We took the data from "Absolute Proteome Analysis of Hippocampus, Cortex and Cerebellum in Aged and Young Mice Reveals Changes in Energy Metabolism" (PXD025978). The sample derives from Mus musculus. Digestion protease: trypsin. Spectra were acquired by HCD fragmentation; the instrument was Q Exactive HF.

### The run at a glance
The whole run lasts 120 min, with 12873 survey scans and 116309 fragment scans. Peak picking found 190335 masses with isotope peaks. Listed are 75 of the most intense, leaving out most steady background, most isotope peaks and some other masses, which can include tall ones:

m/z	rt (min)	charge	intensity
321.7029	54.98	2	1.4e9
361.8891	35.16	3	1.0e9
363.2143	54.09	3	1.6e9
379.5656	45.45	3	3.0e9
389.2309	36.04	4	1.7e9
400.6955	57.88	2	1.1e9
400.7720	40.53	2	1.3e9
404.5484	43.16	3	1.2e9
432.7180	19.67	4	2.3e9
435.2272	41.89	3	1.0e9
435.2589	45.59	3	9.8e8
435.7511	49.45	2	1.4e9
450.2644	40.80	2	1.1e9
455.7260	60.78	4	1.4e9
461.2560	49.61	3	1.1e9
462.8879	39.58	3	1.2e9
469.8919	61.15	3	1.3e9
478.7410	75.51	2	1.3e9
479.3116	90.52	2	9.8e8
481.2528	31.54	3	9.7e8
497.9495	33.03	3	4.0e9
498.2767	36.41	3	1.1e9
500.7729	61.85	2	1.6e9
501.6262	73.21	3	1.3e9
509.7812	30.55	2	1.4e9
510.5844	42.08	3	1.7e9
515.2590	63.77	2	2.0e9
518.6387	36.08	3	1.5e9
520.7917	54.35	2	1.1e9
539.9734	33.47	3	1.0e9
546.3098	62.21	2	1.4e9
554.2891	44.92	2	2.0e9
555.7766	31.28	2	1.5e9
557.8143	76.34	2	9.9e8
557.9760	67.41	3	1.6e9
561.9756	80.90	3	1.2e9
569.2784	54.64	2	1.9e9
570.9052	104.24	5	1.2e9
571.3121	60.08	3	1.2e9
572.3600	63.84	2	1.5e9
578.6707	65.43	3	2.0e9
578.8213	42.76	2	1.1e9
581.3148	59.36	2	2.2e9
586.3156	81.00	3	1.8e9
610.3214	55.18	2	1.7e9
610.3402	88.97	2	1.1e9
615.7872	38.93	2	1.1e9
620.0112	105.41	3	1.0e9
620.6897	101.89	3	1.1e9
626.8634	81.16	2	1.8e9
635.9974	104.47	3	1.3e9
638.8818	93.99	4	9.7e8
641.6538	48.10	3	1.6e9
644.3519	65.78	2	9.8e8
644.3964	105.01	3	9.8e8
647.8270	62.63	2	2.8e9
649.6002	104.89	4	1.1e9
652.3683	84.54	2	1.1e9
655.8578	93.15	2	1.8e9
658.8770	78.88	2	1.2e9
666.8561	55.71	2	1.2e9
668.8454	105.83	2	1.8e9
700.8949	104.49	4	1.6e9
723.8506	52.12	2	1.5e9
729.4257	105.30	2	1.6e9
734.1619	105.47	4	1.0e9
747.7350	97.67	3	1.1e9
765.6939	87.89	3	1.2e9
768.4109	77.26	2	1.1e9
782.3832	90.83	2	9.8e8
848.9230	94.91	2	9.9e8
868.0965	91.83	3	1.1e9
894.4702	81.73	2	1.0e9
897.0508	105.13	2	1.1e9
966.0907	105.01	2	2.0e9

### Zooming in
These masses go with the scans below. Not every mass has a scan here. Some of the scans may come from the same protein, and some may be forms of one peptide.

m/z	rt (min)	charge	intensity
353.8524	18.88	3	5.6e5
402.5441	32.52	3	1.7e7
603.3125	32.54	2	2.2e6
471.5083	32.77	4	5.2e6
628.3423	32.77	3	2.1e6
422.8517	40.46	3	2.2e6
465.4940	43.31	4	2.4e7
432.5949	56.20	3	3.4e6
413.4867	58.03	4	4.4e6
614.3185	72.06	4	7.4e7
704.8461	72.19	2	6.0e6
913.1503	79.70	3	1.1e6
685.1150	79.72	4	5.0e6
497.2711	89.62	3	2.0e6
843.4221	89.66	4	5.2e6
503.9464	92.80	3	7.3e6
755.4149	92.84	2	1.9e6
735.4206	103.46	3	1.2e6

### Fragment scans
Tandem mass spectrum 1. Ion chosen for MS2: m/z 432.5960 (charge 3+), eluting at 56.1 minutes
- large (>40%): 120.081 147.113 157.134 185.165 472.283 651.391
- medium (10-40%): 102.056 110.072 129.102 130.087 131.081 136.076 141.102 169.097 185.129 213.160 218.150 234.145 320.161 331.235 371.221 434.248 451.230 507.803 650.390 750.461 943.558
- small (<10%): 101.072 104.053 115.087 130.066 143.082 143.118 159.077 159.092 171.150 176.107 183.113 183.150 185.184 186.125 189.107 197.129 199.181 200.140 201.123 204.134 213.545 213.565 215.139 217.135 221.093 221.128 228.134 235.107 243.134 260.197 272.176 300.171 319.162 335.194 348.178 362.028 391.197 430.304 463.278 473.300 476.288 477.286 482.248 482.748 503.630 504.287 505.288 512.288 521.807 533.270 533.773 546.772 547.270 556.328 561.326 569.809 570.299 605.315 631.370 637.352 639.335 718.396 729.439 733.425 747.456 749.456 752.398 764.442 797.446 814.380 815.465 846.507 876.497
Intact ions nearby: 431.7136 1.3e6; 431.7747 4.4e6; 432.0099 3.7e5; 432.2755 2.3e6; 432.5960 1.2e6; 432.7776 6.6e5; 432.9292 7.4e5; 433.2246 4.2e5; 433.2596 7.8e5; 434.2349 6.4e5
Candidates, best first:
1. ALPAPIERTISK: 99%
From: Igh protein (Igh, Q6PIP8)
Explained peaks:
imm. E: 102.056
y1-H2O: 129.102
y1-NH3: 130.087
y1: 147.113
a2: 157.134
b2: 185.129
y2: 234.145
y10+++: 371.221
y8-H2O++: 463.278
y8++: 472.283
y9++: 507.803
y10++: 556.328
y6: 733.425
y7: 846.507
y8: 943.558

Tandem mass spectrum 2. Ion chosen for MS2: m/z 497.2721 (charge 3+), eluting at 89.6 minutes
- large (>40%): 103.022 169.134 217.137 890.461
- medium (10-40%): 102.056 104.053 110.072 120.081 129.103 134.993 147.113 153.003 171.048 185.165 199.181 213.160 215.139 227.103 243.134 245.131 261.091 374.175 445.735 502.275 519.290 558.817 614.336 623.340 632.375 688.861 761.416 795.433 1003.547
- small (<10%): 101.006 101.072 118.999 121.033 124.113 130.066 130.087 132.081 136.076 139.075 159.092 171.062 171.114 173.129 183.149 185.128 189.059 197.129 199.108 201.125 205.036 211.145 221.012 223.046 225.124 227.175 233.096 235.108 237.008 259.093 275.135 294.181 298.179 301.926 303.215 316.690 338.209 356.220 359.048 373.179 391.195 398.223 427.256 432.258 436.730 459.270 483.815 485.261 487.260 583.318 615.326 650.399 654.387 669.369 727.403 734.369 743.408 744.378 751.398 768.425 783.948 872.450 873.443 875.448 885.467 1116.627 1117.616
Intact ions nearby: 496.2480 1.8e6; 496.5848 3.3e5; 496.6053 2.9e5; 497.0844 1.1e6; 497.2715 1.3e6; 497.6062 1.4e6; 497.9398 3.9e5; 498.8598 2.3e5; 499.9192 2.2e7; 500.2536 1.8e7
Candidates, best first:
1. LMELLEEISERK: 99%
From: N-alpha-acetyltransferase 20 (Naa20, P61600)
Explained peaks:
imm. E: 102.056
imm. M: 104.053
y1-H2O: 129.103
y1-NH3: 130.087
y1: 147.113
internal IS-CO: 173.129
internal LL-CO: 199.181
internal IS: 201.125
internal EL-CO: 215.139
a2: 217.137
internal EL-H2O: 225.124
internal LL: 227.175
internal ME-CO: 233.096
internal EL: 243.134
b2: 245.131
internal EE: 259.093
internal ME: 261.091
y2: 303.215
y5++: 316.690
internal ELL-H2O: 338.209
internal ELL: 356.220
b3: 374.175
y3: 432.258
y7-H2O++: 436.730
y7++: 445.735
internal ELLE: 485.261
b4: 487.260
y8++: 502.275
y4: 519.290
y9++: 558.817
y10-H2O++: 614.336
y10++: 623.340
y5: 632.375
y11++: 688.861
y6-H2O: 743.408
y6: 761.416
y7-H2O: 872.450
y7: 890.461
y8: 1003.547
y9: 1116.627

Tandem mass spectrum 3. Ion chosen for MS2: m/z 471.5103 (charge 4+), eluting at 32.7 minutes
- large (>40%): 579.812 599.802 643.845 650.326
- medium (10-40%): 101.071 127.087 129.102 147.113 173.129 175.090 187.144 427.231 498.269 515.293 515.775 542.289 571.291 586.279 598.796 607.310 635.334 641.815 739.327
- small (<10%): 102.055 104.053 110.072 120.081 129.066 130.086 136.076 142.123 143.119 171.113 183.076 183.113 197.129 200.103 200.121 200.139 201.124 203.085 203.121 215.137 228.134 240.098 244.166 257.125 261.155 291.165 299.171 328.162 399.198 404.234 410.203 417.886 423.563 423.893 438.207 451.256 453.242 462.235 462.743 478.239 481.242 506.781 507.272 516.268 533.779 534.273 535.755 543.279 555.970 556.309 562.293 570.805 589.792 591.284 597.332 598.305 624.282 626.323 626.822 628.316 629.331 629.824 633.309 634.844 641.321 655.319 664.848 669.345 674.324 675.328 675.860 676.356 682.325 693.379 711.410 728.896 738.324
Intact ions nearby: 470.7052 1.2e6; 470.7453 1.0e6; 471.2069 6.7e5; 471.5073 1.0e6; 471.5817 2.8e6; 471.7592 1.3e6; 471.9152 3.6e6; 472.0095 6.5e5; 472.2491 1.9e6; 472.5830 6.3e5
Candidates, best first:
1. AQQVAVQEQEIARREK: 99%
From: Flotillin-1 (Flot1, O08917)
Explained peaks:
imm. Q: 101.071
imm. E: 102.055
y1-H2O: 129.102
y1-NH3: 130.086
y1: 147.113
b2-NH3: 183.076
b2: 200.103
internal QVA: 299.171
b3: 328.162
b4-NH3: 410.203
b4: 427.231
b5-NH3: 481.242
b5: 498.269
y8-NH3++: 506.781
y8++: 515.293
y9-H2O++: 570.805
y9++: 579.812
b6: 597.332
y10-H2O++: 634.844
y10-NH3++: 635.334
y10++: 643.845
y11++: 693.379
y12++: 728.896

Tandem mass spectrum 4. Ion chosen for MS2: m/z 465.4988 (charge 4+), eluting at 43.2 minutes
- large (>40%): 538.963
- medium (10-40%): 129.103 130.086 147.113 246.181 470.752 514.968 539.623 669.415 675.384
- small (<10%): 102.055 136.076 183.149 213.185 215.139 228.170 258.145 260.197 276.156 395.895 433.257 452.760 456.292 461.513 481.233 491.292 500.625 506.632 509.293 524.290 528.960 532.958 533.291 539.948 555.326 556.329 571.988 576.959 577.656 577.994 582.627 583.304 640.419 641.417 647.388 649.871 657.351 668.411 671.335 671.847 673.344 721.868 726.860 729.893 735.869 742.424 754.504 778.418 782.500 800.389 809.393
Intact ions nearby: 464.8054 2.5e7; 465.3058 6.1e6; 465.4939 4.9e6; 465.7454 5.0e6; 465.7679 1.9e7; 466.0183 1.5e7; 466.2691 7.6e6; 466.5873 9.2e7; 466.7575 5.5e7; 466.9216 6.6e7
Candidates, best first: unassigned

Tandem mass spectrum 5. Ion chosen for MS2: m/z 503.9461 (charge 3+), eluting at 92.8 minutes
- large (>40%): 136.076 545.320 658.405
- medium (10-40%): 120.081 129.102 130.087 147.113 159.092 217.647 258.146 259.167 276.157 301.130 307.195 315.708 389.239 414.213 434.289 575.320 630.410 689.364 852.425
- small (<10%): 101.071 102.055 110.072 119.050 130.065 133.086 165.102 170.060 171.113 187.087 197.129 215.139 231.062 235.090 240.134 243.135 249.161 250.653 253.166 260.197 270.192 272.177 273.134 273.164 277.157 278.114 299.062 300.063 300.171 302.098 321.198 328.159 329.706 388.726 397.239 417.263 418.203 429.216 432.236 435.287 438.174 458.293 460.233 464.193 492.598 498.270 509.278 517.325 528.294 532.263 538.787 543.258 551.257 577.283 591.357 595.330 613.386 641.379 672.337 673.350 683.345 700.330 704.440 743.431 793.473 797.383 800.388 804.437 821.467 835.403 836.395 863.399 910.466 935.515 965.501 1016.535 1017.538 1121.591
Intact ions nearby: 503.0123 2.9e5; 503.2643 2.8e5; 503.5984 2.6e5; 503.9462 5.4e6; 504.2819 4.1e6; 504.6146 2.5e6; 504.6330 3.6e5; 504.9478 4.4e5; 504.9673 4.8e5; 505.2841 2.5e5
Candidates, best first:
1. LRFQLYNWLEK: 99%
From: DmX-like protein 2 (Dmxl2, Q8BPN8)
Explained peaks:
imm. Q: 101.071
imm. E: 102.055
imm. F: 120.081
y1-H2O: 129.102
y1-NH3: 130.087
imm. Y: 136.076
y1: 147.113
imm. W: 159.092
internal LE-CO: 215.139
internal LE: 243.135
internal LY-CO: 249.161
b2-NH3: 253.166
y2-H2O: 258.146
b2: 270.192
internal WL-CO: 272.177
internal NW-CO: 273.134
b4++: 273.164
y2: 276.157
internal LY: 277.157
internal YN: 278.114
internal WL: 300.171
internal NW: 301.130
b5++: 329.706
y3: 389.239
internal NWL: 414.213
b3: 417.263
y6-NH3++: 418.203
internal WLE: 429.216
internal RFQ: 432.236
internal YNW: 464.193
parent-NH3+++: 498.270
a4: 517.325
b4-NH3: 528.294
internal NWLE: 543.258
b4: 545.320
y4: 575.320
a5: 630.410
b5-NH3: 641.379
b5: 658.405
y5-NH3: 672.337
b10-H2O++: 673.350
y5: 689.364
a6: 793.473
b6-NH3: 804.437
b6: 821.467
y6-NH3: 835.403
y6: 852.425
b7: 935.515
y7: 965.501
b8: 1121.591

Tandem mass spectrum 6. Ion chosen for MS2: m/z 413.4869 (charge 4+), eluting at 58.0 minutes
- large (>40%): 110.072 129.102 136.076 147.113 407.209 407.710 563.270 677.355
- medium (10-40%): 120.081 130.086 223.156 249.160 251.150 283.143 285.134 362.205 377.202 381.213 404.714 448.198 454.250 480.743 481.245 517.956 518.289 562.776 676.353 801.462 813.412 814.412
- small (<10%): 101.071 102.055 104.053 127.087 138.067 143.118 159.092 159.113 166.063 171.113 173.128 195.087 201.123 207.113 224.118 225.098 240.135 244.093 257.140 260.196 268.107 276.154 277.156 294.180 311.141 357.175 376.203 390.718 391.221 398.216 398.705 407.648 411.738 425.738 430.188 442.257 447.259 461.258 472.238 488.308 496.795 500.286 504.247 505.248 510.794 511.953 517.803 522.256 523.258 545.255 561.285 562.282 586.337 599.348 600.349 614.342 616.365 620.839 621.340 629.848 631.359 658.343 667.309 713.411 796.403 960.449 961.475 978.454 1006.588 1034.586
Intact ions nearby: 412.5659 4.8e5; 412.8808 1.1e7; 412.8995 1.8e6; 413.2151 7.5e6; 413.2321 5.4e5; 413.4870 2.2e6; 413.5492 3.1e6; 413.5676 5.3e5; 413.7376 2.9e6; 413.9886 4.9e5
Candidates, best first:
1. VWRLTGHGLIHSFK: 99%
From: DmX-like protein 2 (Dmxl2, Q8BPN8)
Explained peaks:
imm. H: 110.072
imm. F: 120.081
y1-H2O: 129.102
y1-NH3: 130.086
y1: 147.113
imm. W: 159.092
y2-NH3: 277.156
y2: 294.180
y3: 381.213
b7++: 425.738
b3: 442.257
b8++: 454.250
b9++: 510.794
y13+++: 517.956
y13+++ isotope: 518.289
y5: 631.359
b6: 713.411
y7: 801.462

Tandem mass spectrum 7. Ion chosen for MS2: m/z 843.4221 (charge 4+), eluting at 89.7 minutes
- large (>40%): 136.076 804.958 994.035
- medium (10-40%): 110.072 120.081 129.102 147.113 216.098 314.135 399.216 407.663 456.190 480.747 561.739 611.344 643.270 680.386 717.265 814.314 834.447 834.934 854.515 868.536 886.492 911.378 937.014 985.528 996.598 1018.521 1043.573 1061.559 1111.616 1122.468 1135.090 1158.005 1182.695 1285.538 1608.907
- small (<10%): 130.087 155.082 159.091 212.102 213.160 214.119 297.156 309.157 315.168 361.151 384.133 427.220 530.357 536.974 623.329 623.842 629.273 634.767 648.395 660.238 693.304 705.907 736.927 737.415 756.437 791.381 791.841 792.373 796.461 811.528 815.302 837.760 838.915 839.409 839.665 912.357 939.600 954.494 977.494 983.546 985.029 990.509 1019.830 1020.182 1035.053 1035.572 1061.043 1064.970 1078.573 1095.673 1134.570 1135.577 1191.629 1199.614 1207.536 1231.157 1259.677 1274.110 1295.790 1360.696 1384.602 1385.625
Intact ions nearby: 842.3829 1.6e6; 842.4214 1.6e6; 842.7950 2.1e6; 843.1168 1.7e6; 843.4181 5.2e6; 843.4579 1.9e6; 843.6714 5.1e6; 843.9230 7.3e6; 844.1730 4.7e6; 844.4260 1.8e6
Candidates, best first:
1. MDHFEGPPPNYVNTYPTDLSVGAGPAILRNK: 99%
From: DmX-like protein 2 (Dmxl2, Q8BPN8)
Explained peaks:
imm. H: 110.072
imm. F: 120.081
y1-H2O: 129.102
y1-NH3: 130.087
imm. Y: 136.076
y1: 147.113
internal GP: 155.082
internal PN: 212.102
internal VN: 214.119
internal NT: 216.098
internal AGPA: 297.156
internal PPN: 309.157
internal PTD: 314.135
internal VNT: 315.168
b3: 384.133
b7++: 407.663
internal PTDL: 427.220
b8++: 456.190
y16+++: 536.974
b10++: 561.739
b11++: 643.270
y13++: 648.395
b5: 660.238
y14++: 705.907
b6: 717.265
y15++: 756.437
b14-NH3++: 791.841
y16++: 804.958
b7: 814.314
parent-H2O++++: 838.915
y8: 868.536
y17++: 886.492
b8: 911.378
y18++: 937.014
y19-H2O++: 985.029
y19-NH3++: 985.528
y19++: 994.035
y10: 996.598
y20-NH3++: 1035.053
y20++: 1043.573
y11: 1095.673
b10: 1122.468
y12: 1182.695
b22-H2O++: 1207.536
b11: 1285.538
y13: 1295.790
b12: 1384.602
y16: 1608.907

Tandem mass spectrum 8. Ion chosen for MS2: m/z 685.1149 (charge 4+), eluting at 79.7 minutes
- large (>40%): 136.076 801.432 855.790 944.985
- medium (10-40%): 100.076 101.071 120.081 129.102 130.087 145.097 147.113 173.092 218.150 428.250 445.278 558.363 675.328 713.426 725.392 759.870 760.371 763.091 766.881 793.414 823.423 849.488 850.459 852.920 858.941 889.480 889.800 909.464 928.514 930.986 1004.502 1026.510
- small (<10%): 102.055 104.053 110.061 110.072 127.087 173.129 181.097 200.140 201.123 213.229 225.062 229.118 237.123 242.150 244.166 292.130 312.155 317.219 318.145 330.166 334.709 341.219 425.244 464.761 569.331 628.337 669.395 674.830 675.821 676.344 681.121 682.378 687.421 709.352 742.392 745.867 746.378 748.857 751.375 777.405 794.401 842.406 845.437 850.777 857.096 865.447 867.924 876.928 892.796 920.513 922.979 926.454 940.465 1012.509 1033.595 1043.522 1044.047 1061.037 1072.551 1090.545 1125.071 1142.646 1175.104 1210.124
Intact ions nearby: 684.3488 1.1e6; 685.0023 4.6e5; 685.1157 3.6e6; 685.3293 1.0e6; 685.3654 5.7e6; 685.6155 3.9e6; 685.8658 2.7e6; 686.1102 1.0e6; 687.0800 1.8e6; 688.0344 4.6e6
Candidates, best first:
1. ATYDIEVNTRRAQADLAYQLQVAK: 99%
From: Flotillin-1 (Flot1, O08917)
Explained peaks:
imm. Q: 101.071
imm. E: 102.055
y1-H2O: 129.102
y1-NH3: 130.087
imm. Y: 136.076
a2: 145.097
y1: 147.113
b2: 173.092
y2-H2O: 200.140
y2-NH3: 201.123
y2: 218.150
internal DI: 229.118
internal QL: 242.150
internal YQ: 292.130
y3: 317.219
b3-H2O: 318.145
internal LQV: 341.219
y7++: 425.244
y4-NH3: 428.250
y4: 445.278
y5: 558.363
y6-NH3: 669.395
y18+++: 682.378
y19+++: 725.392
b13-NH3++: 751.375
y20+++: 763.091
y21+++: 801.432
y7: 849.488
b15++: 852.920
y22+++: 855.790
y23+++: 889.480
b16++: 909.464
y8: 920.513
b17++: 944.985
b18++: 1026.510
y9: 1033.595
b19++: 1090.545

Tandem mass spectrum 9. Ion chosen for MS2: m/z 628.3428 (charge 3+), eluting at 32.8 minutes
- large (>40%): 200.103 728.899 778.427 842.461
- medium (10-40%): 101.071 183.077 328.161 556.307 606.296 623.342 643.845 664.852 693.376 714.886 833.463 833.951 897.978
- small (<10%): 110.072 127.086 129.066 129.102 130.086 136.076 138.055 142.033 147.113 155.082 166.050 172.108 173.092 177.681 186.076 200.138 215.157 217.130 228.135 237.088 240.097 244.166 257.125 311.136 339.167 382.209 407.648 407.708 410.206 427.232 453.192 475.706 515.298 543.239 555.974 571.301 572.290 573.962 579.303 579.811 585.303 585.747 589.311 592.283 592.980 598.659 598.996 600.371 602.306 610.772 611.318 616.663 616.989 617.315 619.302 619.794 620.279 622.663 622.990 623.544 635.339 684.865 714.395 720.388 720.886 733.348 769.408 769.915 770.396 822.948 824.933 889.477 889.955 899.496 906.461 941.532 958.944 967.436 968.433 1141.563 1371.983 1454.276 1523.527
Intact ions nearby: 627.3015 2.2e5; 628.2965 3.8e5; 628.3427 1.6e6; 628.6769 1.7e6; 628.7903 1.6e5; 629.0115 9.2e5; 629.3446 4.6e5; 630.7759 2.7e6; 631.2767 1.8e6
The same neutral mass as scan 3, in a different charge state and at about the same time. Shared peaks include scan 3's b3, b4, y1, y8++, y9++, y10++, y11++ and y12++.
Candidates, best first:
1. AQQVAVQEQEIARREK: 99%
From: Flotillin-1 (Flot1, O08917)
Explained peaks:
imm. Q: 101.071
y1-H2O: 129.102
y1-NH3: 130.086
y1: 147.113
a2: 172.108
b2-NH3: 183.077
b2: 200.103
internal QV-CO: 200.138
internal QV: 228.135
internal QQ: 257.125
b3-NH3: 311.136
b3: 328.161
b4-NH3: 410.206
b4: 427.232
y8++: 515.298
y9-NH3++: 571.301
y9++: 579.811
parent-NH3+++: 622.663
y10-NH3++: 635.339
y10++: 643.845
y11-NH3++: 684.865
y11++: 693.376
y12-NH3++: 720.388
y12++: 728.899
y13-NH3++: 769.915
y13++: 778.427
y14-H2O++: 833.463
y14-NH3++: 833.951
y14++: 842.461
y15-NH3++: 897.978

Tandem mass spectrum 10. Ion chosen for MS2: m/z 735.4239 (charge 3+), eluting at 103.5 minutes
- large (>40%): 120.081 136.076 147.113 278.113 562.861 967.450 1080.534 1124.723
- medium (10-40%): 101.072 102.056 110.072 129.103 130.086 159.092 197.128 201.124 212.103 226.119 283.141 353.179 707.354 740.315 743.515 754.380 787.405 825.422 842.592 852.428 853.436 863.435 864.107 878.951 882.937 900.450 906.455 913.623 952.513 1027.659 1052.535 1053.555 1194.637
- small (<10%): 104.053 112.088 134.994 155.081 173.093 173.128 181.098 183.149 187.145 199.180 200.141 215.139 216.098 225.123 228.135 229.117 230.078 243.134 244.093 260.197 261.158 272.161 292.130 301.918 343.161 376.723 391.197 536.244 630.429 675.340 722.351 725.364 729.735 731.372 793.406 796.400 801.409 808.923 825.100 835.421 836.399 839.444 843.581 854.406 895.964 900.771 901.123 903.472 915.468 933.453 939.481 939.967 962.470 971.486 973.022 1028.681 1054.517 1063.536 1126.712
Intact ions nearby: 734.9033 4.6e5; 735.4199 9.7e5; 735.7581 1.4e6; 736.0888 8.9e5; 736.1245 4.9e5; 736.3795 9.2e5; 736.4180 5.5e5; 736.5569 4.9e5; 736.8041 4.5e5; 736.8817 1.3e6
Candidates, best first:
1. [+42.0106]-AERPEDLNLPNAVITRIIK: 90%
From: DNA polymerase epsilon subunit 3 (Pole3, Q9JKP7)
Explained peaks:
imm. E: 102.056
imm. R-NH3: 112.088
y1-H2O: 129.103
y1-NH3: 130.086
y1: 147.113
y3++: 187.145
y2: 260.197
internal PNA: 283.141
internal DLN: 343.161
y10++: 562.861
y5: 630.429
parent-NH3+++: 729.735
b13++: 731.372
b6: 740.315
y6: 743.515
y7: 842.592
y8: 913.623
b8: 967.450
b17++: 973.022
y9: 1027.659
a9: 1052.535
b9: 1080.534
y10: 1124.723

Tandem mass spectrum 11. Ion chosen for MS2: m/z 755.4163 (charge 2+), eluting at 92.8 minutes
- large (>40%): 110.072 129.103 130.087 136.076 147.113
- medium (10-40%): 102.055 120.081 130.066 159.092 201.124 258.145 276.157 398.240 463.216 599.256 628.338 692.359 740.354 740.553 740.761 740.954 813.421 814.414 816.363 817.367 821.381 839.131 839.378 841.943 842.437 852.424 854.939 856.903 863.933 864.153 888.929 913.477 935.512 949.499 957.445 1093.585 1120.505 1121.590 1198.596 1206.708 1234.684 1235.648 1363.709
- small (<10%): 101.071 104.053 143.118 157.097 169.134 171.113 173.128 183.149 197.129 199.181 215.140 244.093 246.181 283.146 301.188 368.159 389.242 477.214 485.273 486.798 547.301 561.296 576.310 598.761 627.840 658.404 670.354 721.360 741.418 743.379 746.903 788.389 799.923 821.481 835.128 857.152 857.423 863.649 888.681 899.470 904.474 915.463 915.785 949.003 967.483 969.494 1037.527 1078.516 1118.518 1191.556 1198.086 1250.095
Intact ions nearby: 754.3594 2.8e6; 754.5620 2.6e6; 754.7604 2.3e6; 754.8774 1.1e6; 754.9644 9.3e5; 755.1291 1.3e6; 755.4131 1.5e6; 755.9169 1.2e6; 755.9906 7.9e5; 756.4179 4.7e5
The same neutral mass as scan 5, at another charge and at about the same time. Shared peaks include scan 5's b5, b6, b7, b8, y1, y2, y3 and y6.
Candidates, best first:
1. LRFQLYNWLEK: 99%
From: DmX-like protein 2 (Dmxl2, Q8BPN8)
Explained peaks:
imm. Q: 101.071
imm. E: 102.055
imm. F: 120.081
y1-H2O: 129.103
y1-NH3: 130.087
imm. Y: 136.076
y1: 147.113
imm. W: 159.092
y2-H2O: 258.145
y2: 276.157
y3: 389.242
b8++: 561.296
b5: 658.404
parent-NH3++: 746.903
b6: 821.481
y6: 852.424
b7: 935.512
y8: 1093.585
b8: 1121.590
b9: 1234.684
b10: 1363.709

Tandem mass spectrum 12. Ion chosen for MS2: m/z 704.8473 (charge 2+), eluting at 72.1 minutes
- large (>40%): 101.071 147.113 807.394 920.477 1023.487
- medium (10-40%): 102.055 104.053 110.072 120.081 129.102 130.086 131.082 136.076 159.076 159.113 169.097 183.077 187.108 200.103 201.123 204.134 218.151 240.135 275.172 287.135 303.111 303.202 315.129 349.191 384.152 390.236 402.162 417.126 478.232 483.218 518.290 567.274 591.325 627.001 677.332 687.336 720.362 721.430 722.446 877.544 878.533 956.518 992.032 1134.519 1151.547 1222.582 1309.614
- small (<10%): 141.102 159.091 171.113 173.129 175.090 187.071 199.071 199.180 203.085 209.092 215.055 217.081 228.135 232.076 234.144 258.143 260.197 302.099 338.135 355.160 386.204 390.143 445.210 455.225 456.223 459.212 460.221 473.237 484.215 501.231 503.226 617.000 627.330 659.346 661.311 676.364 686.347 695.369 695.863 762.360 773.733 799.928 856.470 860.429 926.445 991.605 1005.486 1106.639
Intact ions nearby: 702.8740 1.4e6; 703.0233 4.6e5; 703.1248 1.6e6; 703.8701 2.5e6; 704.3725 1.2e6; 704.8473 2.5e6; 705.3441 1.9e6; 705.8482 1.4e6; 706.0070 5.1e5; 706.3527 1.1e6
Candidates, best first:
1. VSAQCLSEIEMAK: 99%
From: Flotillin-1 (Flot1, O08917)
Explained peaks:
imm. Q: 101.071
imm. E: 102.055
imm. M: 104.053
y1-H2O: 129.102
y1-NH3: 130.086
internal SA-CO: 131.082
y1: 147.113
internal SA: 159.076
a2: 159.113
b2-H2O: 169.097
internal MA-CO: 175.090
b2: 187.108
internal SE-H2O: 199.071
internal AQ: 200.103
y2-NH3: 201.123
internal MA: 203.085
internal SE: 217.081
y2: 218.151
internal QC: 232.076
b3-H2O: 240.135
b3: 258.143
internal SAQ: 287.135
internal AQC: 303.111
y3: 349.191
b4: 386.204
internal SAQC: 390.143
internal IEMA: 445.210
internal SEIE: 459.212
y4-H2O: 460.221
y4: 478.232
y10-H2O++: 567.274
y6: 720.362
y7: 807.394
y8: 920.477
y9: 1023.487
y10-NH3: 1134.519
y10: 1151.547
y11: 1222.582
y12: 1309.614

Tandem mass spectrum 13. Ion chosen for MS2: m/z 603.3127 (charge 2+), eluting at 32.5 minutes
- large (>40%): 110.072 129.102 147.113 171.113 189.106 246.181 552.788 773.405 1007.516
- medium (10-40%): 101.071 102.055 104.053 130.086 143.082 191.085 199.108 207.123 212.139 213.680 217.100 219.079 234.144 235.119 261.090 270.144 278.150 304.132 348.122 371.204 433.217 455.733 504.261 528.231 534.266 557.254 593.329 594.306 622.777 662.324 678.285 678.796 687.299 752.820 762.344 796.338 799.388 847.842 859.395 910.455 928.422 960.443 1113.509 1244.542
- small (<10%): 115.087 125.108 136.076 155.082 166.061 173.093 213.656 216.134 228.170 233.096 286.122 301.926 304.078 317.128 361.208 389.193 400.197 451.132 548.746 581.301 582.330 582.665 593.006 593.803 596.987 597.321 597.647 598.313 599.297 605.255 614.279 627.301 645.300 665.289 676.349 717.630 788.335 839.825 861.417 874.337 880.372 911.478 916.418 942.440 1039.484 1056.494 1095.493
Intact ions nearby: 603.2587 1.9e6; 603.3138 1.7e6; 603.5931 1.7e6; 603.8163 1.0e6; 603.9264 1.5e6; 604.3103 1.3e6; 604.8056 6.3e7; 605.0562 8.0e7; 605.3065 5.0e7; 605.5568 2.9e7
Candidates, best first:
1. TPPHPSVEDVK: 99%
From: DmX-like protein 2 (Dmxl2, Q8BPN8)
Explained peaks:
imm. E: 102.055
imm. H: 110.072
y1-H2O: 129.102
y1-NH3: 130.086
y1: 147.113
a2: 171.113
b2: 199.108
internal PH-CO: 207.123
y2-H2O: 228.170
internal PH: 235.119
y2: 246.181
b3-H2O: 278.150
y3: 361.208
b4: 433.217
y8++: 455.733
y9++: 504.261
internal PSVED: 528.231
y10++: 552.788
parent-H2O++: 594.306
b6-H2O: 599.297
internal PSVEDV: 627.301
y6: 676.349
y7: 773.405
y8: 910.455
b9: 960.443
y9: 1007.516
Probable co-eluting peptide: LCSMEMGQEHQYHSK/3 at m/z 603.26, with b2 217.100, y2 234.144, b3 304.132, y3 371.204, y4 534.266, y5 662.324, y6 799.388, y7 928.422, y9 1113.509, y10 1244.542

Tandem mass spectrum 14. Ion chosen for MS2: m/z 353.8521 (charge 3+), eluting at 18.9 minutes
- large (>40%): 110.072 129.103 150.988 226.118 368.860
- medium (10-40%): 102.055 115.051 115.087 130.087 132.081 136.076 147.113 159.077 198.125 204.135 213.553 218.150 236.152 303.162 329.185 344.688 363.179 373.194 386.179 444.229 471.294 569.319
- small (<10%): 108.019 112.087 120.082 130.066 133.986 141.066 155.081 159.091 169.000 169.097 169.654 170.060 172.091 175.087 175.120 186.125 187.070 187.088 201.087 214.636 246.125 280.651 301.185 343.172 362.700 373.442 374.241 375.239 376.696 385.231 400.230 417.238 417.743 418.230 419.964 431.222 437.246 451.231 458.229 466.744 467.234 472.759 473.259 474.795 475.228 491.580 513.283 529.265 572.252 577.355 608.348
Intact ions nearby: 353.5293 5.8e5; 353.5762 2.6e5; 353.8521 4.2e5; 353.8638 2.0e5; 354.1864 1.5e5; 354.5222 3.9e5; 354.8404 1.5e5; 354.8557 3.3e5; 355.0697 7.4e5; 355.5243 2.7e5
Candidates, best first:
1. DARIGEAEAK: 99%
From: Flotillin-1 (Flot1, O08917)
Explained peaks:
imm. E: 102.055
imm. R-NH3: 112.087
y1-H2O: 129.103
y1-NH3: 130.087
y1: 147.113
a2: 159.077
b3++: 172.091
b2: 187.070
y2: 218.150
y3-H2O: 329.185
b3: 343.172
y4: 418.230
y8++: 437.246
y9++: 472.759
y9++ isotope: 473.259
b5: 513.283
y5-H2O: 529.265

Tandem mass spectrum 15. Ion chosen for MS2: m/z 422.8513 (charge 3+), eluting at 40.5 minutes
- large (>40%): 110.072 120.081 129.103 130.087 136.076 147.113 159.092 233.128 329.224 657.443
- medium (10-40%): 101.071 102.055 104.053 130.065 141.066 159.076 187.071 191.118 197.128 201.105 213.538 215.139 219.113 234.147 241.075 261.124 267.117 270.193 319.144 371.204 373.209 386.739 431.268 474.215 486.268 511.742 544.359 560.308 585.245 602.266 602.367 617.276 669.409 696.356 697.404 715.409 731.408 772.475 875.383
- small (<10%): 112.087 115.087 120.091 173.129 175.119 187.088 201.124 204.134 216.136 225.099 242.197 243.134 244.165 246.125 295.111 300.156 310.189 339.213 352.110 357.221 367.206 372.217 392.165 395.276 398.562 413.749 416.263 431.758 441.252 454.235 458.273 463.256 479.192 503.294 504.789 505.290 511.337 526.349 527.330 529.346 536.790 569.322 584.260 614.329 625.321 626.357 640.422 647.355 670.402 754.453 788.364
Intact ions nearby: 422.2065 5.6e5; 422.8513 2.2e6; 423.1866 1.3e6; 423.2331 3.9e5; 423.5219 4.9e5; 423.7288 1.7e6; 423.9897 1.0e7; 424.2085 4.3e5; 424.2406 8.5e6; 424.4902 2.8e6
Candidates, best first:
1. PYMSWQCHSK: 99%
From: DmX-like protein 2 (Dmxl2, Q8BPN8)
Explained peaks:
imm. Q: 101.071
imm. M: 104.053
imm. H: 110.072
y1-H2O: 129.103
y1-NH3: 130.087
imm. Y: 136.076
y1: 147.113
imm. W: 159.092
y2-H2O: 216.136
a2: 233.128
y2: 234.147
b2: 261.124
y3: 371.204
b3: 392.165
y4: 474.215
b4: 479.192
y5-H2O: 584.260
y9++: 585.245
y5: 602.266
y6: 788.364
y7: 875.383

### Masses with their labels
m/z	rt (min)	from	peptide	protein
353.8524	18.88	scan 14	DARIGEAEAK	Flot1
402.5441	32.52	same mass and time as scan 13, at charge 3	TPPHPSVEDVK	Dmxl2
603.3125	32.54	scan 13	TPPHPSVEDVK	Dmxl2
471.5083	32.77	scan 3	AQQVAVQEQEIARREK	Flot1
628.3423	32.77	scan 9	AQQVAVQEQEIARREK	Flot1
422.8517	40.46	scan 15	PYMSWQCHSK	Dmxl2
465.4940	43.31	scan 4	no label	-
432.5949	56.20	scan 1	ALPAPIERTISK	Igh
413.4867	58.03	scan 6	VWRLTGHGLIHSFK	Dmxl2
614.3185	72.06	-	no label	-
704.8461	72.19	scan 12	VSAQCLSEIEMAK	Flot1
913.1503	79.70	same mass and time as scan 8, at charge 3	ATYDIEVNTRRAQADLAYQLQVAK	Flot1
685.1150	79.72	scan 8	ATYDIEVNTRRAQADLAYQLQVAK	Flot1
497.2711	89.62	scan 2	LMELLEEISERK	Naa20
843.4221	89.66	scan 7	MDHFEGPPPNYVNTYPTDLSVGAGPAILRNK	Dmxl2
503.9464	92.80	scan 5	LRFQLYNWLEK	Dmxl2
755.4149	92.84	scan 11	LRFQLYNWLEK	Dmxl2
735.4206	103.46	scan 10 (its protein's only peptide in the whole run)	[+42.0106]-AERPEDLNLPNAVITRIIK	Pole3 (rests on one peptide)

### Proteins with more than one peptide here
- Scans 3, 8, 9, 12 and 14: 4 peptides of Flotillin-1 (Flot1, O08917). These scans cover residues 175-184, 199-211, 221-244 and 262-277 of its 428 residues.
- Scans 5, 6, 7, 11, 13 and 15: 5 peptides of DmX-like protein 2 (Dmxl2, Q8BPN8). These scans cover residues 2064-2074, 2237-2247, 2557-2587, 2840-2849 and 2964-2977 of its 3032 residues.